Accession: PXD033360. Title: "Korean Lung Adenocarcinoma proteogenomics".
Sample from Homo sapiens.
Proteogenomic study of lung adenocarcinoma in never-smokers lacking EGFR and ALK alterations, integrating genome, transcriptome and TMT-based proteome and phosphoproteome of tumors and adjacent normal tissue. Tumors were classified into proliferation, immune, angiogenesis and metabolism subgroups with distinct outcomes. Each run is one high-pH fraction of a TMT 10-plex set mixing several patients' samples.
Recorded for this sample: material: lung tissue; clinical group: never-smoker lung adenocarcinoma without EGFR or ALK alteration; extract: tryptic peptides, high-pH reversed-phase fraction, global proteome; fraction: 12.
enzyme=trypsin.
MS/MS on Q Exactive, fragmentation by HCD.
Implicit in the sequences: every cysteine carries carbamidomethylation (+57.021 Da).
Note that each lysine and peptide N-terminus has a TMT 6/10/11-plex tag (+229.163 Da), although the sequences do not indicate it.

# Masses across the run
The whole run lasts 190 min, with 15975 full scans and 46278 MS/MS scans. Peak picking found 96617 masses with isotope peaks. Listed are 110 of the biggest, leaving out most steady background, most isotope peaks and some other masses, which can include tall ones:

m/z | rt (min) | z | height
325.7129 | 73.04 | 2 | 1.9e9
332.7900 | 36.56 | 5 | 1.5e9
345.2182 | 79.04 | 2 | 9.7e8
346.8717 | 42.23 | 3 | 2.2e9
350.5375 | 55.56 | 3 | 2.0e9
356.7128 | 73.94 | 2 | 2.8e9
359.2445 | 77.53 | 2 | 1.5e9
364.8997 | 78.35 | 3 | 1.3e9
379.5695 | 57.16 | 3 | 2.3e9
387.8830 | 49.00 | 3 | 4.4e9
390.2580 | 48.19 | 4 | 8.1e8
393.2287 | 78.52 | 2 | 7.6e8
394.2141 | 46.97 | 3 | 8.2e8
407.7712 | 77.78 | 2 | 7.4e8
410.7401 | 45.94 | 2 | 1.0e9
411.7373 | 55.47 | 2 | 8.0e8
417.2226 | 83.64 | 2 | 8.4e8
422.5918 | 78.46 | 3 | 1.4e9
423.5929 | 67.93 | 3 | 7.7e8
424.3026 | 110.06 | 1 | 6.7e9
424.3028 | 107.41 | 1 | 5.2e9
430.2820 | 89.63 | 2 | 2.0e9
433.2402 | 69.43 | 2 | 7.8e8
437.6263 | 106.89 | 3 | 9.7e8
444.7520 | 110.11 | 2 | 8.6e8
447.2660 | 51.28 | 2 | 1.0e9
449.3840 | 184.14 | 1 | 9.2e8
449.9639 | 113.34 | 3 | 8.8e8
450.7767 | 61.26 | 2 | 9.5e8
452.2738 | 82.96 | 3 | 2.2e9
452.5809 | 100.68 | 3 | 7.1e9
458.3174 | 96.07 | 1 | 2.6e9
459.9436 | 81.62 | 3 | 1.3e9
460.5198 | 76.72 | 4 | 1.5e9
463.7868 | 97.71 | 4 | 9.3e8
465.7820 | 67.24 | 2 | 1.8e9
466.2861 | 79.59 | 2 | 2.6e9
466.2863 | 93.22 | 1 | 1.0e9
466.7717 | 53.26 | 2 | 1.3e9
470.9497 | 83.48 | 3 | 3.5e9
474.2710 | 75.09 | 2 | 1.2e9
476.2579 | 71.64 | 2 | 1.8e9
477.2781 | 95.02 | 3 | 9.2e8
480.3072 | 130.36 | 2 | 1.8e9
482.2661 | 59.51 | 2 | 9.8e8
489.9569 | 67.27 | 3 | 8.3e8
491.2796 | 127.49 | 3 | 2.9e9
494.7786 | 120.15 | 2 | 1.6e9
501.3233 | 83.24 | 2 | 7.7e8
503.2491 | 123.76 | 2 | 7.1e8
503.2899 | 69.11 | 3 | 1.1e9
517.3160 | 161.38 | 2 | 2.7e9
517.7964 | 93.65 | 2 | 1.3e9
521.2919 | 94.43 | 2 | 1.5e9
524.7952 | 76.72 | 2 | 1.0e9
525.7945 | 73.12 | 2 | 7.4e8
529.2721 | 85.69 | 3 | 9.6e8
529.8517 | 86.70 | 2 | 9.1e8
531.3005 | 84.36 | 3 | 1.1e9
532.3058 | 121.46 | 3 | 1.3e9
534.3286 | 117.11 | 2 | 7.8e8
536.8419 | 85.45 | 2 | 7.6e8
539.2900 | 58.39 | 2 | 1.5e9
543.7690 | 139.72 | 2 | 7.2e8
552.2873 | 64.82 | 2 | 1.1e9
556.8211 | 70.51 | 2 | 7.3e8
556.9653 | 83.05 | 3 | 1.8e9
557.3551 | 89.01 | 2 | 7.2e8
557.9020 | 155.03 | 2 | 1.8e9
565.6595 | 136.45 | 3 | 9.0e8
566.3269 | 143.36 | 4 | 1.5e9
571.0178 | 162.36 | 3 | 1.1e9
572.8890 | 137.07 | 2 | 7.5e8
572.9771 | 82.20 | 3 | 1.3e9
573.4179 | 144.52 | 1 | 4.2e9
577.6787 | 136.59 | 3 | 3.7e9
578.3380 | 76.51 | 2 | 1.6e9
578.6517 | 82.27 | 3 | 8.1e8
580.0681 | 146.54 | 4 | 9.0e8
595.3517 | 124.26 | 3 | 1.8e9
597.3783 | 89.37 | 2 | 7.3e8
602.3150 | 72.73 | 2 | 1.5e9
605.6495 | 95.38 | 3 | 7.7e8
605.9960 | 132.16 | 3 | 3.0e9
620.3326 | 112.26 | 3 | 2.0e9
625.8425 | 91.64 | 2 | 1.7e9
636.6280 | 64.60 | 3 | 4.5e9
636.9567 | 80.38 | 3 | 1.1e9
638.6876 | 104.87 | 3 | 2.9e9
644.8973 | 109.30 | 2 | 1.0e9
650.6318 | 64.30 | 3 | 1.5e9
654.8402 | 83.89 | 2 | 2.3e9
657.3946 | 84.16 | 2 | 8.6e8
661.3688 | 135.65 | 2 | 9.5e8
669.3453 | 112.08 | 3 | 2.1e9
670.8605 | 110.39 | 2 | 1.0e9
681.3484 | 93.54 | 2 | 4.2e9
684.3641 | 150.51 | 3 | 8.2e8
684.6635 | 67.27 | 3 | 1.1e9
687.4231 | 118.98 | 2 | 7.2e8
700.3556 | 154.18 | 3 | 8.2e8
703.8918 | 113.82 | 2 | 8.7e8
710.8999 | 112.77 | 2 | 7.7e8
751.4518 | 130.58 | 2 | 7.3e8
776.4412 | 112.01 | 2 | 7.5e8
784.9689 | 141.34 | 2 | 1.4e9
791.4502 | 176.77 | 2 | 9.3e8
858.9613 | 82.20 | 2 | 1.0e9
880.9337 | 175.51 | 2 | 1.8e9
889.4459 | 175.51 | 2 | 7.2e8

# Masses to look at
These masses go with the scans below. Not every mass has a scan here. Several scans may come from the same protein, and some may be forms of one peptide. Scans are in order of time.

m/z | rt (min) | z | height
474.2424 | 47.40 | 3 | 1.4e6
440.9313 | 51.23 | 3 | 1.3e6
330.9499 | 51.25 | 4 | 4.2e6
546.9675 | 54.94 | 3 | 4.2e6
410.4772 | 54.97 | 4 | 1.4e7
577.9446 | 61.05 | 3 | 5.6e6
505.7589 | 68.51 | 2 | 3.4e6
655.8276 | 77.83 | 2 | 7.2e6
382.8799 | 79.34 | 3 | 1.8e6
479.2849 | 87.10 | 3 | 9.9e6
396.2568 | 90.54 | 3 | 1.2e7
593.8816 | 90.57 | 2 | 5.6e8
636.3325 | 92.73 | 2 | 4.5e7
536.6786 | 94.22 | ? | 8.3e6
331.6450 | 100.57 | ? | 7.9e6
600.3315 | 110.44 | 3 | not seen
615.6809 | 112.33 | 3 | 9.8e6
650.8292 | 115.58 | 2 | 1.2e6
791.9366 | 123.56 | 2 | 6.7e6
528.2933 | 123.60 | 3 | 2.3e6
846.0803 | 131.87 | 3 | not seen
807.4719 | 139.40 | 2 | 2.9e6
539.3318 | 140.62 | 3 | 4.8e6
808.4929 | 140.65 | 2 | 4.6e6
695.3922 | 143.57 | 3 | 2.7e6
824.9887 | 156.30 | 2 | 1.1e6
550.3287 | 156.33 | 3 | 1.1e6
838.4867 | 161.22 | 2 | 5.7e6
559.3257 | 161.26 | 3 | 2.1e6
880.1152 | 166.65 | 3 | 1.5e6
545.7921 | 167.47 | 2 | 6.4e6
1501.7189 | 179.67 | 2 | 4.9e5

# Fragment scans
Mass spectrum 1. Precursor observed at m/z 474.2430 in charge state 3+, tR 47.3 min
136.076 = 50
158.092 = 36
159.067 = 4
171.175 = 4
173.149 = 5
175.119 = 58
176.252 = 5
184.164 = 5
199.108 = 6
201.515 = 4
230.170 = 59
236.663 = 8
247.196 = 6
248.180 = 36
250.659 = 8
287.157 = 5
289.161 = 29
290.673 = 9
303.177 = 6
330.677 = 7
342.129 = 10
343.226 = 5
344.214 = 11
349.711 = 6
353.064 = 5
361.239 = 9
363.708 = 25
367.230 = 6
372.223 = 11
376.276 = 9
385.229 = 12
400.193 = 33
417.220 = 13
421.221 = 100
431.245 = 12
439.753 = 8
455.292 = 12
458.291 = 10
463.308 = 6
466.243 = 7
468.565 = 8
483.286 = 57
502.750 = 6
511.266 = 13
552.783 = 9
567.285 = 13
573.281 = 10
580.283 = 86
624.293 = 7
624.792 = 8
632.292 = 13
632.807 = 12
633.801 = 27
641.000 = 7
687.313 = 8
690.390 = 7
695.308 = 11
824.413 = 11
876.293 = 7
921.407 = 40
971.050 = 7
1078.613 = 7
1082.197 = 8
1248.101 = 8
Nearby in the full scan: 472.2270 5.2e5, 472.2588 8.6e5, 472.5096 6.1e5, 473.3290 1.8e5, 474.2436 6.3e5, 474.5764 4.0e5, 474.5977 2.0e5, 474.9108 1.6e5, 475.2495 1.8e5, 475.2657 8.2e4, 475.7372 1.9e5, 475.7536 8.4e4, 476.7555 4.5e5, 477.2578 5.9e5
Fragment matches: 175.119: y1, 289.161: y3, 417.220: y4, 580.283: y5, 695.308: y6, 921.407: y8, 344.214: b1, 250.659: b2(2+), 363.708: b4(2+), 421.221: b5(2+), 502.750: b6(2+), 158.092: y1-NH3, 400.193: y4-NH3, 483.286: b2-NH3, 290.673: b3-NH3(2+), 824.413: b5-NH3, 468.565: parent-NH3(3+), 342.129: internal PED, 136.076: imm Y, 230.170: intact tag
Leading candidate: NRPEDYQGGR
Assignment confidence: confident, 99%
Protein: Protein disulfide-isomerase A6 (PDIA6, Q15084)

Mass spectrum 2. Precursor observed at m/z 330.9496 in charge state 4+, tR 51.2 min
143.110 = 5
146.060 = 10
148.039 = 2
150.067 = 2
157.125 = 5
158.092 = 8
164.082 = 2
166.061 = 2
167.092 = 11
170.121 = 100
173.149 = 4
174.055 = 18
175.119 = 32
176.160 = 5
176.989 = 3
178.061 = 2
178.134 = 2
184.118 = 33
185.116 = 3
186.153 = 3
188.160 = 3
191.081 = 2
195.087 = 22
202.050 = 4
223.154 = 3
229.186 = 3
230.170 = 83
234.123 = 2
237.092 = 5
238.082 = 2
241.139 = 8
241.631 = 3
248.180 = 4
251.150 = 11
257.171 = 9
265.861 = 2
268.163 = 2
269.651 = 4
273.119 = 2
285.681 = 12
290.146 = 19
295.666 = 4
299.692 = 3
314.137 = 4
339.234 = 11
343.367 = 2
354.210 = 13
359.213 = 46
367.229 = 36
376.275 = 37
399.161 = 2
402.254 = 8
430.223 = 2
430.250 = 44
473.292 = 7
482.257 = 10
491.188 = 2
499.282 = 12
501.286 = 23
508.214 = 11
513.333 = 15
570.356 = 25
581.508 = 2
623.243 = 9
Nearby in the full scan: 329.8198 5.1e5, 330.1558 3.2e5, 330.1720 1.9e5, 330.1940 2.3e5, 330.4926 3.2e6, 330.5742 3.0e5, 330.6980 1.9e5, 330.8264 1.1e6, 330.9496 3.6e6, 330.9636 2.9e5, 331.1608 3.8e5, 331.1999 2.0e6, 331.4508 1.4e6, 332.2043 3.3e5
Fragment matches: 376.275: y1, 513.333: y2, 257.171: y2(2+), 570.356: y3, 285.681: y3(2+), 354.210: y4(2+), 359.213: b1, 430.250: b2, 501.286: b3, 402.254: a2, 473.292: a3, 230.170: intact tag
Leading candidate: EAALHGHK
Assignment confidence: confident, 99%
Protein: Ras-related protein Rab-34 (RAB34, Q9BZG1)

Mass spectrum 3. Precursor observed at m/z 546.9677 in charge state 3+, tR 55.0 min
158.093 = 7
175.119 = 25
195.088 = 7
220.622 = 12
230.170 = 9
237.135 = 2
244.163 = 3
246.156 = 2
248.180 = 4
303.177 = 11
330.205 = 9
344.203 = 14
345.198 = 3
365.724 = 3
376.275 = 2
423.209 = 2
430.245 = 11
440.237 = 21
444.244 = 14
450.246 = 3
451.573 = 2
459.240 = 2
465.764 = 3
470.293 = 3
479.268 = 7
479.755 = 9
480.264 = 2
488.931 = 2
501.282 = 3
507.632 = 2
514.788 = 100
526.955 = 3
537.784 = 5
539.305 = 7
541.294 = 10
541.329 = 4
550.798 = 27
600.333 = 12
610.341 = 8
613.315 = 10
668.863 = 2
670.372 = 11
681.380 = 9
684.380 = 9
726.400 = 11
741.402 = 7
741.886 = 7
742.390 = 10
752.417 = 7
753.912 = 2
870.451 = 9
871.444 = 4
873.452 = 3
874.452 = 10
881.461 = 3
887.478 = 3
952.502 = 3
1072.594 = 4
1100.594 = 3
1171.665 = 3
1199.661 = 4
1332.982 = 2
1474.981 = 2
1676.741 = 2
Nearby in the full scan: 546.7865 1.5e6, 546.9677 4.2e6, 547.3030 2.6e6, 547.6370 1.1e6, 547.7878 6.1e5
Fragment matches: 175.119: y1, 246.156: y2, 303.177: y3, 440.237: y4, 220.622: y4(2+), 539.305: y5, 610.341: y6, 681.380: y7, 752.417: y8, 881.461: y9, 952.502: y10, 244.163: b2(2+), 344.203: b4(2+), 887.478: b6, 444.244: b6(2+), 1100.594: b9, 550.798: b9(2+), 1199.661: b10, 600.333: b10(2+), 668.863: b11(2+), 158.093: y1-NH3, 423.209: y4-NH3, 470.293: b2-NH3, 541.329: b3-NH3, 670.372: b4-NH3, 870.451: b6-NH3, 1072.594: a9, 1171.665: a10, 541.294: parent-NH3(3+), 195.088: internal HG, 237.135: internal VH, 230.170: intact tag
Leading candidate: TRAEAEAAAVHGAR
Assignment confidence: confident, 99%
Protein: RNA-binding protein 26 (RBM26, Q5T8P6)

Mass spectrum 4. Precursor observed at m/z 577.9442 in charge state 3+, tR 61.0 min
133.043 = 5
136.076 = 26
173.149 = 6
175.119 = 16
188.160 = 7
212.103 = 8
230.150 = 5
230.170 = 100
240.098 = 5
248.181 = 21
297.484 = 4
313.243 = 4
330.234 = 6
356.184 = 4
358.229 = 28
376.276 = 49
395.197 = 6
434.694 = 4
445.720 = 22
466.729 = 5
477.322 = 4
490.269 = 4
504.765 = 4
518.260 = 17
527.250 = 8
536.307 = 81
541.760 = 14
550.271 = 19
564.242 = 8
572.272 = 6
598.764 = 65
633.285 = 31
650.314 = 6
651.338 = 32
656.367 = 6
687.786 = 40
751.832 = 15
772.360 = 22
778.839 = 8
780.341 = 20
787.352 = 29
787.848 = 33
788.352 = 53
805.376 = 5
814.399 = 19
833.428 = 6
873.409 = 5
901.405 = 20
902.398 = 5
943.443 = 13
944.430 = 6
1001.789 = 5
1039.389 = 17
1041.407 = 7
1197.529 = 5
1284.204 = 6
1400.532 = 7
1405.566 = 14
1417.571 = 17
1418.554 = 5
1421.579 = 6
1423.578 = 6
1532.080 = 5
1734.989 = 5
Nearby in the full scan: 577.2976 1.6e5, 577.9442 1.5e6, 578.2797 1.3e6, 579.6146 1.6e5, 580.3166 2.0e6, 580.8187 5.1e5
Fragment matches: 376.276: y1, 536.307: y2, 651.338: y3, 814.399: y4, 943.443: y5, 550.271: y6(2+), 358.229: b1, 518.260: b2, 633.285: b3, 395.197: b4(2+), 598.764: b7(2+), 541.760: y6-NH3(2+), 1197.529: y7-NH3, 772.360: b4-NH3, 901.405: b5-NH3, 330.234: a1, 490.269: a2, 572.272: parent-NH3(3+), 564.242: internal DREY, 133.043: imm C(cam), 136.076: imm Y, 230.170: intact tag
Leading candidate: QCDREYDCK
Assignment confidence: confident, 99%
Protein: Low-density lipoprotein receptor (LDLR, P01130)

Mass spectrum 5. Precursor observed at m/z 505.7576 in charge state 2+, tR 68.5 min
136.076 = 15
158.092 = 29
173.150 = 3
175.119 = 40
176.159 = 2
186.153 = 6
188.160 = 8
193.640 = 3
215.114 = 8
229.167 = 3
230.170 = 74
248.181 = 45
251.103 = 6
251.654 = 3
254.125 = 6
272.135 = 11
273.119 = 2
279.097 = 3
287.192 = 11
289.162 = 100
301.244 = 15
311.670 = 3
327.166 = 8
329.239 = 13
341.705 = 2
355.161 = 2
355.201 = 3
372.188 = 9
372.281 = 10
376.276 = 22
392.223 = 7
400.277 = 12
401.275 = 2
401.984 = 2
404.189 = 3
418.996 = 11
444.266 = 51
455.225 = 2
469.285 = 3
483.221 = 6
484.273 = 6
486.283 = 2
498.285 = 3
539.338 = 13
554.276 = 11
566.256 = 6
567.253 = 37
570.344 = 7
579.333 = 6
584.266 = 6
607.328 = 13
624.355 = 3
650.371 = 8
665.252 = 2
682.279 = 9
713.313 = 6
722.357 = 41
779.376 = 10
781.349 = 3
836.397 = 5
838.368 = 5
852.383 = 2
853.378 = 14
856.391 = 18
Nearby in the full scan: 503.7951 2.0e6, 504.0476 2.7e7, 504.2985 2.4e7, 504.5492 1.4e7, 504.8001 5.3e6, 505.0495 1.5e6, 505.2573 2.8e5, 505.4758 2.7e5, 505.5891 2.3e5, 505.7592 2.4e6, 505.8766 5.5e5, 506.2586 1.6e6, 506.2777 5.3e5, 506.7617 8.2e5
Fragment matches: 175.119: y1, 289.162: y3, 404.189: y4, 567.253: y5, 682.279: y6, 329.239: b1, 444.266: b2, 607.328: b3, 722.357: b4, 779.376: b5, 836.397: b6, 158.092: y1-NH3, 215.114: y2-NH3, 272.135: y3-NH3, 665.252: y6-NH3, 301.244: a1, 579.333: a3, 251.103: internal DY-CO, 279.097: internal DY, 136.076: imm Y, 230.170: intact tag
Leading candidate: VDYDGGR
Assignment confidence: confident, 99%
Protein: Protein disulfide-isomerase A6 (PDIA6, Q15084)

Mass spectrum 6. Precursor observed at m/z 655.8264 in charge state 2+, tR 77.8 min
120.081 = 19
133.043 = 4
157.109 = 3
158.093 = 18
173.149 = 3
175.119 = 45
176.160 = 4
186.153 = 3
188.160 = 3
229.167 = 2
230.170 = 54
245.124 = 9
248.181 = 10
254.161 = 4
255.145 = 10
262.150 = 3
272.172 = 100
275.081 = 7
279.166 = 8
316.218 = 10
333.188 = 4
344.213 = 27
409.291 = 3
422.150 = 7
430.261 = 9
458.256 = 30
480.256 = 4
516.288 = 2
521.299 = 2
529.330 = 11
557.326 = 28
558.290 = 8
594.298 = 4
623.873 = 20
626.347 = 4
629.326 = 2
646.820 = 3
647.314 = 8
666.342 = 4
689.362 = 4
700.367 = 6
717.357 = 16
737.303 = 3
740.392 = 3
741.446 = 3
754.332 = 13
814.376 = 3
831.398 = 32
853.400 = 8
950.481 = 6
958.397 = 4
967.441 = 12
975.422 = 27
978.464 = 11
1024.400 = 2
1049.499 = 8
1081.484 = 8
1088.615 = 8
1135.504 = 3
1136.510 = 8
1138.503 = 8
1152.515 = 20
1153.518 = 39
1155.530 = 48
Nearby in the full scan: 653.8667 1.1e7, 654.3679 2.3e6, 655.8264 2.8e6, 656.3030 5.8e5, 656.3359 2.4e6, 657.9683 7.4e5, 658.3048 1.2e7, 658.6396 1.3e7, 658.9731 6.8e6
Fragment matches: 175.119: y1, 262.150: y2, 333.188: y3, 480.256: y4, 594.298: y5, 754.332: y6, 853.400: y7, 967.441: y8, 344.213: b1, 458.256: b2, 557.326: b3, 717.357: b4, 831.398: b5, 978.464: b6, 1049.499: b7, 157.109: y1-H2O, 158.093: y1-NH3, 245.124: y2-NH3, 737.303: y6-NH3, 814.376: b5-NH3, 316.218: a1, 430.261: a2, 529.330: a3, 689.362: a4, 646.820: parent-H2O(2+), 647.314: parent-NH3(2+), 275.081: internal CN, 422.150: internal CNF, 120.081: imm F, 133.043: imm C(cam), 230.170: intact tag
Leading candidate: NNVCNFASR
Assignment confidence: confident, 99%
Protein: Collagen alpha-1(IV) chain (COL4A1, P02462) (or a close relative)

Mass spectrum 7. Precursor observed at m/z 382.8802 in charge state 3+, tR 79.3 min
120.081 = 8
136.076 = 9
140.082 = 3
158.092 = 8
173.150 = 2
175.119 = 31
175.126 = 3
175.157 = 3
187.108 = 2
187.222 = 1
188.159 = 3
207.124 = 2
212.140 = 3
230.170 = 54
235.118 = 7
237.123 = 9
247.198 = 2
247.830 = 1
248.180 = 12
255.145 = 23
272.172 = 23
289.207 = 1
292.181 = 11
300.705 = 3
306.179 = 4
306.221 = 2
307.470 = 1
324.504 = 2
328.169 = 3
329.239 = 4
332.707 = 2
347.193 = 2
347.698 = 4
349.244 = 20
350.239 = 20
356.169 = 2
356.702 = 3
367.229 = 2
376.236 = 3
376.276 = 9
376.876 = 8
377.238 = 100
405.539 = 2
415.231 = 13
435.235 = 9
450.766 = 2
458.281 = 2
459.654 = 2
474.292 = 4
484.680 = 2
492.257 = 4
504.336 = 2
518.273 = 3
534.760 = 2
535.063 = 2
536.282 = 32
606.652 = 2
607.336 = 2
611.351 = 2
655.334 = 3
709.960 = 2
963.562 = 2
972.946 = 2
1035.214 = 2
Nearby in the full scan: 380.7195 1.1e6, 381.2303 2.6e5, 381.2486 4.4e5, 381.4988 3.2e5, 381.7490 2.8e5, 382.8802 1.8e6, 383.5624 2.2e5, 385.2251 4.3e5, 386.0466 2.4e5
Fragment matches: 175.119: y1, 272.172: y2, 435.235: y3, 536.282: y4, 377.238: b1, 474.292: b2, 611.351: b3, 306.179: b3(2+), 356.702: b4(2+), 158.092: y1-NH3, 255.145: y2-NH3, 518.273: y4-H2O, 655.334: y5-H2O, 328.169: y5-H2O(2+), 347.698: b4-H2O(2+), 349.244: a1, 376.876: parent-H2O(3+), 207.124: internal PH-CO, 235.118: internal PH, 120.081: imm F, 136.076: imm Y, 230.170: intact tag
Leading candidate: FPHTYPR
Assignment confidence: confident, 99%
Protein: Platelet-derived growth factor C (PDGFC, Q9NRA1)

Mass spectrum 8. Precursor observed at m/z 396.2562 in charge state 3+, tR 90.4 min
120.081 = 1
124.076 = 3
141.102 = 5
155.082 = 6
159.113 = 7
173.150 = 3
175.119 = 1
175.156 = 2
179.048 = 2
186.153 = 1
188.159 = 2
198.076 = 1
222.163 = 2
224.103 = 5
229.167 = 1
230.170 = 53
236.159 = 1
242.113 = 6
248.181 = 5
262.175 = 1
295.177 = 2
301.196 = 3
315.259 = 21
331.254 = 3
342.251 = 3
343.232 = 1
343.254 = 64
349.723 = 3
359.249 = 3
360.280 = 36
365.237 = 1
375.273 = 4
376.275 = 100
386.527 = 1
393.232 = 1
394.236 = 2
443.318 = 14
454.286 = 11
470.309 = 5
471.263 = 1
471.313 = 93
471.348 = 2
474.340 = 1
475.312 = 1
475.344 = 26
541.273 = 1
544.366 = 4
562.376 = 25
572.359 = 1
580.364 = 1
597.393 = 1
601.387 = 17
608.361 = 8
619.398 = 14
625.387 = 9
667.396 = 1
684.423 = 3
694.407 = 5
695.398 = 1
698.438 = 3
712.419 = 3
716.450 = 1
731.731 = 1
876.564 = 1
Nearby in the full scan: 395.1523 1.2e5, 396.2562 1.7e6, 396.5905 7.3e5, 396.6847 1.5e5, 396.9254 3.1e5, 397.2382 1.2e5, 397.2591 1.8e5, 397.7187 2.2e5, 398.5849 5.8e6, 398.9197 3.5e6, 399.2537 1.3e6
Fragment matches: 376.275: y1, 475.344: y2, 562.376: y3, 619.398: y4, 716.450: y5, 343.254: b1, 471.313: b2, 625.387: b4, 712.419: b5, 359.249: y1-NH3, 544.366: y3-H2O, 601.387: y4-H2O, 301.196: y4-H2O(2+), 698.438: y5-H2O, 349.723: y5-H2O(2+), 454.286: b2-NH3, 608.361: b4-NH3, 694.407: b5-H2O, 695.398: b5-NH3, 315.259: a1, 443.318: a2, 597.393: a4, 684.423: a5, 155.082: internal PG, 224.103: internal PGS-H2O, 242.113: internal PGS, 230.170: intact tag
Leading candidate: LQPGSVK
Assignment confidence: confident, 99%
Protein: Calponin-1 (CNN1, P51911) (or a close relative)

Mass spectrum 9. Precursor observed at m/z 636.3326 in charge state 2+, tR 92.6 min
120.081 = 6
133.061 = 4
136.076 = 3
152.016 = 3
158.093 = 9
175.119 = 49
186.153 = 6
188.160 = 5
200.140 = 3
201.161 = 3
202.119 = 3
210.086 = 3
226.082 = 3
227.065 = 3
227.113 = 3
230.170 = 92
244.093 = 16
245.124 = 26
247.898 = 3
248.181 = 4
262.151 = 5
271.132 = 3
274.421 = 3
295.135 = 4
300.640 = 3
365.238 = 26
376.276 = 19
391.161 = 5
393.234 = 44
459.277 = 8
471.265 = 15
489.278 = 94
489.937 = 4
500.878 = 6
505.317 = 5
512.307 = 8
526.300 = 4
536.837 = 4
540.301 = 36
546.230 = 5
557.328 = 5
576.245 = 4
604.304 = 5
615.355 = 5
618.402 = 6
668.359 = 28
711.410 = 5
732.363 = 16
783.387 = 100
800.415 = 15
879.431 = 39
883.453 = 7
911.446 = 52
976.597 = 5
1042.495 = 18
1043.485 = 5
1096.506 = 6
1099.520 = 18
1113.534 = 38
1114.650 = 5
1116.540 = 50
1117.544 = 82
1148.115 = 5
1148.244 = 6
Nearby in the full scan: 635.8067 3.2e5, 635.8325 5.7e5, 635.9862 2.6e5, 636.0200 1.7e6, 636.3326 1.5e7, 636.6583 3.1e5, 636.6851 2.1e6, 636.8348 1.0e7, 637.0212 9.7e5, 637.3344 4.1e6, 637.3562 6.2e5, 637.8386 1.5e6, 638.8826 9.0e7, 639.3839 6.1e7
Fragment matches: 175.119: y1, 262.151: y2, 489.278: y4, 604.304: y5, 732.363: y6, 879.431: y7, 393.234: b1, 540.301: b2, 668.359: b3, 783.387: b4, 911.446: b5, 158.093: y1-NH3, 245.124: y2-NH3, 471.265: y4-H2O, 365.238: a1, 512.307: a2, 883.453: a5, 244.093: internal QD, 391.161: internal FQD, 120.081: imm F, 136.076: imm Y, 230.170: intact tag
Leading candidate: YFQDQVSR
Assignment confidence: confident, 99%
Protein: Apolipoprotein L2 (APOL2, Q9BQE5)

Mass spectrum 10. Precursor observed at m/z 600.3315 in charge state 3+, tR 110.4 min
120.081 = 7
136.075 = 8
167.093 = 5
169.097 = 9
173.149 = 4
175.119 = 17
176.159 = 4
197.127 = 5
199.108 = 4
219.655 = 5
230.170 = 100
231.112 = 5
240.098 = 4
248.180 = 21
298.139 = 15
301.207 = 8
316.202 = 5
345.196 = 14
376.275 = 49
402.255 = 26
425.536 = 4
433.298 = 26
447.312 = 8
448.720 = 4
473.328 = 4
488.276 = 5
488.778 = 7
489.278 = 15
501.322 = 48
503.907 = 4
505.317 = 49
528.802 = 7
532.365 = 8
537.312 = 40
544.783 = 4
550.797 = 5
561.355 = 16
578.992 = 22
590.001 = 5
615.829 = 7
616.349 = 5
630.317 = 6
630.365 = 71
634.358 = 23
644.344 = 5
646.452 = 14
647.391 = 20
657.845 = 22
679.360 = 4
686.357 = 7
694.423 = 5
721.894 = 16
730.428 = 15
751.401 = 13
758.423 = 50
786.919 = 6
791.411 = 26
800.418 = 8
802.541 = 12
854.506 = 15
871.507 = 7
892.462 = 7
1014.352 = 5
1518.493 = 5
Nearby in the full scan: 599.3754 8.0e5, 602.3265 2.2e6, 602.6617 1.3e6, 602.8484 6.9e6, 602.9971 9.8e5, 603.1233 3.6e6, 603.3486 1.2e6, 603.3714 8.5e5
Fragment matches: 376.275: y1, 505.317: y2, 634.358: y3, 301.207: b1, 402.255: b2, 501.322: b3, 630.365: b4, 758.423: b5, 871.507: b6, 616.349: y3-H2O, 473.328: a3, 730.428: a5, 578.992: parent-CH4SO(3+), 120.081: imm F, 230.170: intact tag
Leading candidate: ATVEQLM(ox)FEEK
Assignment confidence: fairly confident, 90%
Protein: Rab GTPase-binding effector protein 1 (RABEP1, Q15276)

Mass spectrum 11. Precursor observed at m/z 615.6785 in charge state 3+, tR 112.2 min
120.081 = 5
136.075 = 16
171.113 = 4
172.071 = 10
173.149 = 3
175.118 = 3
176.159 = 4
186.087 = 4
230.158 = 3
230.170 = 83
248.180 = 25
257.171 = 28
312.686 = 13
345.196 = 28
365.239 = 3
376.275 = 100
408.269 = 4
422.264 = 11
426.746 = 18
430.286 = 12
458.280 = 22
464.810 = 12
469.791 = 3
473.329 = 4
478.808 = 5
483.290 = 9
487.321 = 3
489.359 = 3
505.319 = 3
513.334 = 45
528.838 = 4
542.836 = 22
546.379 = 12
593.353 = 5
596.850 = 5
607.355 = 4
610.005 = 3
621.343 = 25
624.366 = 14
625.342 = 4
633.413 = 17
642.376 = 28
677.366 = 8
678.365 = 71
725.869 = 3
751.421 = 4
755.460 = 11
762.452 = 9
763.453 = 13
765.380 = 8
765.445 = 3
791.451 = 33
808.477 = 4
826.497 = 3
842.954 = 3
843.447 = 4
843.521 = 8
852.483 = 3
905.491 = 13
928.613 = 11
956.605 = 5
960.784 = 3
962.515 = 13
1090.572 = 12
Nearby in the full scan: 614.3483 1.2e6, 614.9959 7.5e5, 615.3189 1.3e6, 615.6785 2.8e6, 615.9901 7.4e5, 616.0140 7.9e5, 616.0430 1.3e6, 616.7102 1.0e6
Fragment matches: 376.275: y1, 513.334: y2, 257.171: y2(2+), 642.376: y3, 755.460: y4, 345.196: b1, 458.280: b2, 621.343: b3, 678.365: b4, 791.451: b5, 905.491: b6, 962.515: b7, 1090.572: b8, 624.366: y3-H2O, 312.686: y3-H2O(2+), 430.286: a2, 593.353: a3, 763.453: a5, 610.005: parent-NH3(3+), 171.113: internal GL, 172.071: internal NG, 186.087: internal GQ, 136.075: imm Y, 230.170: intact tag
Leading candidate: DIYGLNGQIEHK
Assignment confidence: confident, 99%
Protein: Lipid droplet-associated hydrolase (LDAH, Q9H6V9)

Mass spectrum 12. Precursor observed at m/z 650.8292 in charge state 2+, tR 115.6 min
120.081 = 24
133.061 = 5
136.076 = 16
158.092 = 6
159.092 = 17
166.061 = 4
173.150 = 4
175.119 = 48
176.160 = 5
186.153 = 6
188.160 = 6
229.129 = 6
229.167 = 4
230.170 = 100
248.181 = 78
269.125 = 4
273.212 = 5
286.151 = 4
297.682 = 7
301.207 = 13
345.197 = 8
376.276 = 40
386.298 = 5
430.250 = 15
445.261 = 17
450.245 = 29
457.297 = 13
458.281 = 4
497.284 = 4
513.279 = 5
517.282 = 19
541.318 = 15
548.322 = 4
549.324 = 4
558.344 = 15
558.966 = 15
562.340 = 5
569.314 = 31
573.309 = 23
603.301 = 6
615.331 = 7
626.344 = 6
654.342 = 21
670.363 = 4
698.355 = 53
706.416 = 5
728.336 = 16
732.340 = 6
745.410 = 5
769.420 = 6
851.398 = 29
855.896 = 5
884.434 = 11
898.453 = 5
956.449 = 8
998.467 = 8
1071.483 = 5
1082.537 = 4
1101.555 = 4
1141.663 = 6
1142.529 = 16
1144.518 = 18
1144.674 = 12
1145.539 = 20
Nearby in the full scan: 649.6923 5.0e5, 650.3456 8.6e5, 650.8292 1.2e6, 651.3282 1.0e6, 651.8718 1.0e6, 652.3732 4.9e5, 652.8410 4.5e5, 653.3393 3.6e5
Fragment matches: no ion series assigned
Leading candidate: no reliable match

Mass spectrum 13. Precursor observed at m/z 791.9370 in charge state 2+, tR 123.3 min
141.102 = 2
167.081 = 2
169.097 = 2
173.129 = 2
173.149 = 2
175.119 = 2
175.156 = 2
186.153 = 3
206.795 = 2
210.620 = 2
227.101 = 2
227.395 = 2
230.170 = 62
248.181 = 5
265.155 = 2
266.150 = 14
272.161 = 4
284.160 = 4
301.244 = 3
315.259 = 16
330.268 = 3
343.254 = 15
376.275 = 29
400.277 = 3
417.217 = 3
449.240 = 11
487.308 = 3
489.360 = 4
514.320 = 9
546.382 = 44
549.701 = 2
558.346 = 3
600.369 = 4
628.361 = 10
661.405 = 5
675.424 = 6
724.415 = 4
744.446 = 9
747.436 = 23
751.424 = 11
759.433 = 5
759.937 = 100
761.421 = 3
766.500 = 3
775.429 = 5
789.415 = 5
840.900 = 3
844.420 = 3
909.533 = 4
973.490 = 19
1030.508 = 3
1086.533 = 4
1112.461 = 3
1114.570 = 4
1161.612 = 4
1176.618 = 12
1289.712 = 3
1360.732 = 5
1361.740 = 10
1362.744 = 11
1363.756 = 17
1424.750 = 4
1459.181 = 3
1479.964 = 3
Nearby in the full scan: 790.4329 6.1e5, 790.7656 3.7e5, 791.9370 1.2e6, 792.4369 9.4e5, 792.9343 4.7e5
Fragment matches: 376.275: y1, 489.360: y2, 546.382: y3, 661.405: y4, 343.254: b1, 400.277: b2, 514.320: b3, 628.361: b4, 775.429: b5, 744.446: y5-CH4SO, 1176.618: y9-CH4SO, 973.490: b7-CH4SO, 1030.508: b8-CH4SO, 315.259: a1, 600.369: a4, 747.436: a5, 759.937: parent-CH4SO(2+), 230.170: intact tag
Leading candidate: IGNNFM(ox)DGLK
Assignment confidence: confident, 99%
Protein: Calponin-1 (CNN1, P51911)

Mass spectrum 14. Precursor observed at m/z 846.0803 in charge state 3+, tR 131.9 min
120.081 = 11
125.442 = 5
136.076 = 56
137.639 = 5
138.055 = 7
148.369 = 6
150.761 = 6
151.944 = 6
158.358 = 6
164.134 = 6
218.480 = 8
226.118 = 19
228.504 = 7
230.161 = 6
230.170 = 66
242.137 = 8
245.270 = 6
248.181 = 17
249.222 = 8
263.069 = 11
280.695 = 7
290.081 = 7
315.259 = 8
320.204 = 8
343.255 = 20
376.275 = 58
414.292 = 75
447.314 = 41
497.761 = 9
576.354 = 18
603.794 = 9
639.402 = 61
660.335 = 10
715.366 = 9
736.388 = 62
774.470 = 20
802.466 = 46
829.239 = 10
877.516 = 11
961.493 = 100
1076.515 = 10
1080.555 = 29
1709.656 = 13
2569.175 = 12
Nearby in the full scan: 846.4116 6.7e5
Fragment matches: 376.275: y1, 447.314: y2, 576.354: y3, 736.388: y4, 961.493: y6, 343.255: b1, 414.292: b2, 639.402: b4, 802.466: b5, 1080.555: b7, 315.259: a1, 774.470: a5, 226.118: internal PQ, 263.069: internal DM(ox), 290.081: internal CE, 120.081: imm F, 136.076: imm Y, 230.170: intact tag
Leading candidate: IAPQYYDM(ox)SNFPQCEAK
Assignment confidence: confident, 99%
Protein: ATP-dependent RNA helicase DHX15 (DHX15, O43143)

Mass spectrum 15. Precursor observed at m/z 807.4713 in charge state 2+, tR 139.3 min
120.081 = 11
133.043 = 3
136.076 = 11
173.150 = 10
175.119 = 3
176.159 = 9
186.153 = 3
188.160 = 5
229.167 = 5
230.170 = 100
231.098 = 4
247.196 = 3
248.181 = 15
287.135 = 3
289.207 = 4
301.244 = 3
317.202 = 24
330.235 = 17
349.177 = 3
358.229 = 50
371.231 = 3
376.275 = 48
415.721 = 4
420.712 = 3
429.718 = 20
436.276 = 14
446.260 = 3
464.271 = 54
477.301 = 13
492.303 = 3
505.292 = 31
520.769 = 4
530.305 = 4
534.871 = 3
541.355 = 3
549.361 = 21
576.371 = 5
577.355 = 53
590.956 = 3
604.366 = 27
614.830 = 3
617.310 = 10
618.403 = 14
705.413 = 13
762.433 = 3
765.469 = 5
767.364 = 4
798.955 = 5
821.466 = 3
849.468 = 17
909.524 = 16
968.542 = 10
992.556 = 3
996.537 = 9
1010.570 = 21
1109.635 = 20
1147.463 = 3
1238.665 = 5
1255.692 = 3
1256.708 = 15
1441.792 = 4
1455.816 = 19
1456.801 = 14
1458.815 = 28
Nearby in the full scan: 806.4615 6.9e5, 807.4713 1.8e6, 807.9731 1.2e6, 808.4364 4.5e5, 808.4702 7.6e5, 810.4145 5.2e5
Fragment matches: 376.275: y1, 618.403: y3, 765.469: y4, 909.524: y6, 1010.570: y7, 1256.708: y9, 358.229: b1, 505.292: b2, 604.366: b3, 705.413: b4, 762.433: b5, 849.468: b6, 996.537: b7, 1238.665: b9, 446.260: y6-H2O(2+), 992.556: y7-H2O, 330.235: a1, 477.301: a2, 576.371: a3, 968.542: a7, 798.955: parent-NH3(2+), 120.081: imm F, 230.170: intact tag
Leading candidate: QFVTGSFIEK
Assignment confidence: confident, 99%
Protein: Ras-related protein Rap-2b (RAP2B, P61225)

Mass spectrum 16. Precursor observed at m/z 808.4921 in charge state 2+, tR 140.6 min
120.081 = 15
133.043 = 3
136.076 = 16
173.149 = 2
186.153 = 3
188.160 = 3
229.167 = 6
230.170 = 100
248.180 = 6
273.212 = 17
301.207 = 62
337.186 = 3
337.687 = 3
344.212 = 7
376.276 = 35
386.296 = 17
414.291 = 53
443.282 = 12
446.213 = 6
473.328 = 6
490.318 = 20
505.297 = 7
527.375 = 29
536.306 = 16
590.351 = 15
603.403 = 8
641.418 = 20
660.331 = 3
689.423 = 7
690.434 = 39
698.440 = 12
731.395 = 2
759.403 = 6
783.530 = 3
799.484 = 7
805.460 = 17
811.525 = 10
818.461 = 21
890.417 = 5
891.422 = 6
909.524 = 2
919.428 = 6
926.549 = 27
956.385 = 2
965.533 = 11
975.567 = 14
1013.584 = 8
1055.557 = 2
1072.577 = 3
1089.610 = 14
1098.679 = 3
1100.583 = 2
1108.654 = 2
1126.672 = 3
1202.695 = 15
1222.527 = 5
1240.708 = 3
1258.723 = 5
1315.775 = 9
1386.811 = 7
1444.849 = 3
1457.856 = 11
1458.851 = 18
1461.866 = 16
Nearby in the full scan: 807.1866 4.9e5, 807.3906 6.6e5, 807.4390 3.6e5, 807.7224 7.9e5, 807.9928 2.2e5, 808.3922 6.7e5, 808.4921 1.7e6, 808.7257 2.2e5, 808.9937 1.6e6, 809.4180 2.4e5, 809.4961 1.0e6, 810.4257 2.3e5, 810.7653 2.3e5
Fragment matches: 376.276: y1, 490.318: y2, 603.403: y3, 690.434: y4, 805.460: y5, 975.567: y7, 1089.610: y8, 1202.695: y9, 1315.775: y10, 301.207: b1, 414.291: b2, 527.375: b3, 641.418: b4, 698.440: b5, 811.525: b6, 926.549: b7, 1013.584: b8, 1126.672: b9, 1240.708: b10, 1072.577: y8-NH3, 536.306: y8-H2O(2+), 909.524: b7-NH3, 1108.654: b9-H2O, 273.212: a1, 386.296: a2, 783.530: a6, 1098.679: a9, 799.484: parent-H2O(2+), 230.170: intact tag
Leading candidate: AILNGIDSINK
Assignment confidence: confident, 99%
Protein: Structural maintenance of chromosomes protein 3 (SMC3, Q9UQE7)

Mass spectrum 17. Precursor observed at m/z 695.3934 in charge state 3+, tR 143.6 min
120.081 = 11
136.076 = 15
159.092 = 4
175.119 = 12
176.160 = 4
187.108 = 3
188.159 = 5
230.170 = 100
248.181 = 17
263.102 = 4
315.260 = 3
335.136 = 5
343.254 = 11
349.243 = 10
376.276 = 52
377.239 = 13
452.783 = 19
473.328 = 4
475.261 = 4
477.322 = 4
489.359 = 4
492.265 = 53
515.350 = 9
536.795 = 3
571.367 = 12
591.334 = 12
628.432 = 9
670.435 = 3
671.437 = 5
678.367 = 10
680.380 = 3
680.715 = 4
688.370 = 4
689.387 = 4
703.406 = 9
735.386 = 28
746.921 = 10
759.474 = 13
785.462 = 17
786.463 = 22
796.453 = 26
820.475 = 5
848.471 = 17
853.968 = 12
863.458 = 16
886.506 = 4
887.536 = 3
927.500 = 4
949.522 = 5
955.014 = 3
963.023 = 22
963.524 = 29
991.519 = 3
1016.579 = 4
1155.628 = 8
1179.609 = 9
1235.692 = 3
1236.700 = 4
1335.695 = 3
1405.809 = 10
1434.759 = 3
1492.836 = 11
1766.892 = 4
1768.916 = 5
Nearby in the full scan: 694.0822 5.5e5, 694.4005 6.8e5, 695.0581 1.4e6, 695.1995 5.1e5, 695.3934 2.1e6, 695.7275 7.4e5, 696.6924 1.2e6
Fragment matches: 376.276: y1, 452.783: y5(2+), 1235.692: y8, 1405.809: y10, 703.406: y10(2+), 1492.836: y11, 746.921: y11(2+), 796.453: y12(2+), 853.968: y13(2+), 377.239: b1, 492.265: b2, 591.334: b3, 678.367: b4, 735.386: b5, 848.471: b6, 949.522: b7, 1179.609: b9, 515.350: y2-NH3, 628.432: y3-NH3, 759.474: y4-NH3, 887.536: y5-NH3, 1016.579: y6-NH3, 349.243: a1, 820.475: a6, 689.387: parent-NH3(3+), 187.108: internal VS, 120.081: imm F, 230.170: intact tag, 1236.700: y8 M+1
Leading candidate: FDVSGLTTEQMLRK selected as M+1
Assignment confidence: confident, 99%
Protein: Exopolyphosphatase PRUNE1 (PRUNE1, Q86TP1)

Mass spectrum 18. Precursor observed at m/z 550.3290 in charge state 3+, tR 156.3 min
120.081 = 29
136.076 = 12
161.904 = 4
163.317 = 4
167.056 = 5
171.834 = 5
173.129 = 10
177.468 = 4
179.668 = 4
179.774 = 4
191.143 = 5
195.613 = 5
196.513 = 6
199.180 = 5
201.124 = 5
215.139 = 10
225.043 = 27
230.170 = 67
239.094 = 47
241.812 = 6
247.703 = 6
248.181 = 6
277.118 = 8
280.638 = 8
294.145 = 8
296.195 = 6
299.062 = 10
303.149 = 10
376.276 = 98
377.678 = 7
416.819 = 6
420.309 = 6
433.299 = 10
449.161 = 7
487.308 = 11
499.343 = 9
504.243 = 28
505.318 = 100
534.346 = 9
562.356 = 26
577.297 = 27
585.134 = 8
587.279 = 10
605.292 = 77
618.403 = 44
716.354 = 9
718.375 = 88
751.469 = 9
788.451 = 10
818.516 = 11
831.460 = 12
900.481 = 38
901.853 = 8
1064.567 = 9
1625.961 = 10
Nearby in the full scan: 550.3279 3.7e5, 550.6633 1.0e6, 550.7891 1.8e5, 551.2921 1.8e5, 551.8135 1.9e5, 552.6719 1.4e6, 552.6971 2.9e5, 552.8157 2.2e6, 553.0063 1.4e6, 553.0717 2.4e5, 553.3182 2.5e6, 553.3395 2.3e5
Fragment matches: 376.276: y1, 505.318: y2, 618.403: y3, 818.516: y5, 504.243: b2, 605.292: b3, 718.375: b4, 831.460: b5, 487.308: y2-H2O, 587.279: b3-H2O, 900.481: b6-H2O, 577.297: a3, 173.129: internal IS-CO, 201.124: internal IS, 215.139: internal TL, 230.170: intact tag
Leading candidate: CNTLISLIEK
Assignment confidence: confident, 99%
Protein: SWI/SNF-related matrix-associated actin-dependent regulator of chromatin subfamily A member 1 (SMARCA1, P28370)

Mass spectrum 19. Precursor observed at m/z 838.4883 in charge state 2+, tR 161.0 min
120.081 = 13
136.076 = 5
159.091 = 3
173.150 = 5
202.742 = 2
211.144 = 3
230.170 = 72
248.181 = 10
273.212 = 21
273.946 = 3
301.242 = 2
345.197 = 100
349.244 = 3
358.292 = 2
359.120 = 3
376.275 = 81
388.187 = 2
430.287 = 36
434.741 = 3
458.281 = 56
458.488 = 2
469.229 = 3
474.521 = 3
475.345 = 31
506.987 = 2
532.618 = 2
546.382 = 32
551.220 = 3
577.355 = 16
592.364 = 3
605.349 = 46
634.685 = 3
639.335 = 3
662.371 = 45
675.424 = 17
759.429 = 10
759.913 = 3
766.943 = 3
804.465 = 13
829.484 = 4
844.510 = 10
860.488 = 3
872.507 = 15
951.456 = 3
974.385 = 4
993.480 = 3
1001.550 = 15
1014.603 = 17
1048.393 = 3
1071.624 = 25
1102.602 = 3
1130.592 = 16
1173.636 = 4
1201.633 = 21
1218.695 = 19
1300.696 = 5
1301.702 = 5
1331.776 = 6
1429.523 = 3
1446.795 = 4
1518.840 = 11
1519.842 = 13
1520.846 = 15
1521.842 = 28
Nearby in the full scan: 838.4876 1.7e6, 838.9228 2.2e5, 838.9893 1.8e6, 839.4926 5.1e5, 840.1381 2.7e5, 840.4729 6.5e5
Fragment matches: 376.275: y1, 475.345: y2, 546.382: y3, 675.424: y4, 804.465: y5, 1014.603: y7, 1071.624: y8, 1218.695: y9, 1331.776: y10, 345.197: b1, 458.281: b2, 605.349: b3, 662.371: b4, 759.429: b5, 872.507: b6, 1001.550: b7, 1130.592: b8, 1201.633: b9, 1300.696: b10, 430.287: a2, 577.355: a3, 844.510: a6, 1102.602: a8, 1173.636: a9, 829.484: parent-H2O(2+), 211.144: internal PL, 469.229: internal PLEE, 639.335: internal PLEEAV, 120.081: imm F, 230.170: intact tag, 1301.702: b10 M+1
Leading candidate: DIFGPLEEAVK
Assignment confidence: confident, 99%
Protein: Guanylate-binding protein 5 (GBP5, Q96PP8)

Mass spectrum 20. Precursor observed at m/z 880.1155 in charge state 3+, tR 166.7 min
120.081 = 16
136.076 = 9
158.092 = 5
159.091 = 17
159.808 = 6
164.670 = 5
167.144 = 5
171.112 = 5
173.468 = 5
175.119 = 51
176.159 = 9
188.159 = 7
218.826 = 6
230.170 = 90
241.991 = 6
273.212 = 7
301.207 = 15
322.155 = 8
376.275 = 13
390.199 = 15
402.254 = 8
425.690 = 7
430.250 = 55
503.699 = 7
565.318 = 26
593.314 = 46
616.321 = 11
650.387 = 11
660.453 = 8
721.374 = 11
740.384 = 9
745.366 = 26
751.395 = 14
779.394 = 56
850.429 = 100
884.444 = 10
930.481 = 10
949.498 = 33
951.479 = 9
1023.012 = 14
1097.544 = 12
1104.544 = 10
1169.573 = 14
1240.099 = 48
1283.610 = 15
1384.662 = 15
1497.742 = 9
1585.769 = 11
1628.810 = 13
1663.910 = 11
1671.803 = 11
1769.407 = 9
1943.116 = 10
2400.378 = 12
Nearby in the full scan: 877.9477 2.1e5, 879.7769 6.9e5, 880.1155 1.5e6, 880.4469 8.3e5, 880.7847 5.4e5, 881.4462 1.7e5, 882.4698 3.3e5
Fragment matches: 175.119: y1, 616.321: y4, 745.366: y5, 1023.012: y17(2+), 1104.544: y18(2+), 301.207: b1, 430.250: b2, 593.314: b3, 779.394: b4, 850.429: b5, 949.498: b6, 158.092: y1-NH3, 884.444: y6-NH3, 1097.544: y8-NH3, 1283.610: y10-NH3, 1384.662: y11-NH3, 1497.742: y12-NH3, 1671.803: y14-NH3, 273.212: a1, 402.254: a2, 565.318: a3, 751.395: a4, 171.112: internal AV, 120.081: imm F, 136.076: imm Y, 159.091: imm W, 230.170: intact tag
Leading candidate: AEYWAVSSLTGENVREFFFR selected as M+1
Assignment confidence: fairly confident, 90%
Protein: Ras-related protein Rab-34 (RAB34, Q9BZG1)

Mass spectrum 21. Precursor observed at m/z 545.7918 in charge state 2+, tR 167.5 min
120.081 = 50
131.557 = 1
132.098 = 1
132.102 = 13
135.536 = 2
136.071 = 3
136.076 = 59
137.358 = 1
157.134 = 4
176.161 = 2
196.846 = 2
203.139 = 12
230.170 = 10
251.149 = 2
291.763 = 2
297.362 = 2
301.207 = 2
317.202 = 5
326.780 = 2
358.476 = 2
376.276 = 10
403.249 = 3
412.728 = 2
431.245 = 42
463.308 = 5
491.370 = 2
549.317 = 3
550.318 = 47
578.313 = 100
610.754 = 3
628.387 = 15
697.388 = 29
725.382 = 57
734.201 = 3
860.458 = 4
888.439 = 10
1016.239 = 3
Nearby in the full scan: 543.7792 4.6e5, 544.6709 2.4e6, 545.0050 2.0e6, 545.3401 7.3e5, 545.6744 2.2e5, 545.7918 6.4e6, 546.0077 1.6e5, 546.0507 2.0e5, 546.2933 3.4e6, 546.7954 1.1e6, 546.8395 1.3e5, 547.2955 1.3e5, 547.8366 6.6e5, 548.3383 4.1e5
Fragment matches: 132.102: y1, 203.139: y2, 317.202: b1, 431.245: b2, 578.313: b3, 725.382: b4, 888.439: b5, 403.249: a2, 550.318: a3, 697.388: a4, 120.081: imm F, 136.076: imm Y, 230.170: intact tag
Leading candidate: SNFFYAI
Assignment confidence: confident, 98%
Protein: Structural maintenance of chromosomes protein 3 (SMC3, Q9UQE7) (or a close relative)

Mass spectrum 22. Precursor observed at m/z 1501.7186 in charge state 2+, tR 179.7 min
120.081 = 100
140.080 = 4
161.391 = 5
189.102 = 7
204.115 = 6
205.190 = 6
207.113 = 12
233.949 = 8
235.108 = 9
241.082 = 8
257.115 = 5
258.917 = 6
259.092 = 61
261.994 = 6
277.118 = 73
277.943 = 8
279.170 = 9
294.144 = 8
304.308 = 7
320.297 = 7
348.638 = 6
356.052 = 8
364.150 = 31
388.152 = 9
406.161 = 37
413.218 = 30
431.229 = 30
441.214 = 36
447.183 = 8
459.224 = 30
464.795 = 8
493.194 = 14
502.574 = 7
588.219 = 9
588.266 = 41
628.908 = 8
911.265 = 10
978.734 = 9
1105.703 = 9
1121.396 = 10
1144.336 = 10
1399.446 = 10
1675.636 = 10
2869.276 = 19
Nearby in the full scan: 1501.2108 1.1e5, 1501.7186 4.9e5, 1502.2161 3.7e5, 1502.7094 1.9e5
Fragment matches: no ion series assigned
Leading candidate: none found

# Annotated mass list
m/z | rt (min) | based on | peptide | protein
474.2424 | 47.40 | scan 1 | NRPEDYQGGR | PDIA6
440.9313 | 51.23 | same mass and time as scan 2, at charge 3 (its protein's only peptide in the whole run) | EAALHGHK | RAB34 (rests on one peptide)
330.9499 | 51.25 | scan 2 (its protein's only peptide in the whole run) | EAALHGHK | RAB34 (rests on one peptide)
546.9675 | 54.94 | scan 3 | TRAEAEAAAVHGAR | RBM26
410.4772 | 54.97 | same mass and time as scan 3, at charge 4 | TRAEAEAAAVHGAR | RBM26
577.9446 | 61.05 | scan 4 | QCDREYDCK | LDLR
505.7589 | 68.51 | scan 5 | VDYDGGR | PDIA6
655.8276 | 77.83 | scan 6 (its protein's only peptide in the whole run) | NNVCNFASR | COL4A1 (or a close relative) (rests on one peptide)
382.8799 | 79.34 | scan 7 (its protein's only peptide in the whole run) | FPHTYPR | PDGFC (rests on one peptide)
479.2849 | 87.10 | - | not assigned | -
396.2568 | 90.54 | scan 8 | LQPGSVK | CNN1 (or a close relative)
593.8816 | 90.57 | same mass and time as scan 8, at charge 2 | LQPGSVK | CNN1 (or a close relative)
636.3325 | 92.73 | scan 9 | YFQDQVSR | APOL2
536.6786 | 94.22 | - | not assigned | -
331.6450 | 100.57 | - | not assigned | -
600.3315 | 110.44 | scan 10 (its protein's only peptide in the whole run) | ATVEQLM(ox)FEEK | RABEP1 (rests on one peptide)
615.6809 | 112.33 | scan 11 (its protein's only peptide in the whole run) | DIYGLNGQIEHK | LDAH (rests on one peptide)
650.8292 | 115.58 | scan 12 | not assigned | -
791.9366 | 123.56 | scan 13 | IGNNFM(ox)DGLK | CNN1
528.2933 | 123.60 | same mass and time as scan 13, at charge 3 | IGNNFM(ox)DGLK | CNN1
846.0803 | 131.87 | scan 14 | IAPQYYDM(ox)SNFPQCEAK | DHX15
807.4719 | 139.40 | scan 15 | QFVTGSFIEK | RAP2B
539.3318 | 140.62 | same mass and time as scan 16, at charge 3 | AILNGIDSINK | SMC3
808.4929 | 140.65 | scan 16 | AILNGIDSINK | SMC3
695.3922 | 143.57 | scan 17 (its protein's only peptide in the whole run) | FDVSGLTTEQMLRK selected as M+1 | PRUNE1 (rests on one peptide)
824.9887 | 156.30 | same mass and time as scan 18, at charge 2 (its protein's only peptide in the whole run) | CNTLISLIEK | SMARCA1 (rests on one peptide)
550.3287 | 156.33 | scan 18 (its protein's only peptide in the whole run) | CNTLISLIEK | SMARCA1 (rests on one peptide)
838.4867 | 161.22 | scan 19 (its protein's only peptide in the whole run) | DIFGPLEEAVK | GBP5 (rests on one peptide)
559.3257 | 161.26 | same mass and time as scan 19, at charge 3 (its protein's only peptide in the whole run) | DIFGPLEEAVK | GBP5 (rests on one peptide)
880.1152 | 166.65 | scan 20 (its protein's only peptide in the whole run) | AEYWAVSSLTGENVREFFFR selected as M+1 | RAB34 (rests on one peptide)
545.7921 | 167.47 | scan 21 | SNFFYAI | SMC3 (or a close relative)
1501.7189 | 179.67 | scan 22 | not assigned | -

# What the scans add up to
- Scans 1 and 5: 2 peptides of Protein disulfide-isomerase A6 (PDIA6, Q15084). These scans cover residues 109-118 and 250-256 of its 440 residues.
- Scans 2 and 20: 2 peptides of Ras-related protein Rab-34 (RAB34, Q9BZG1). These scans cover residues 23-30 and 192-211 of its 259 residues.
- Scans 8 and 13: 2 peptides of Calponin-1 (CNN1, P51911). These scans cover residues 46-55 and 67-73 of its 297 residues. 1 of the peptides could also come from a close relative.
- Scans 16 and 21: 2 peptides of Structural maintenance of chromosomes protein 3 (SMC3, Q9UQE7). These scans cover residues 39-45 and 504-514 of its 1217 residues. 1 of the peptides could also come from a close relative.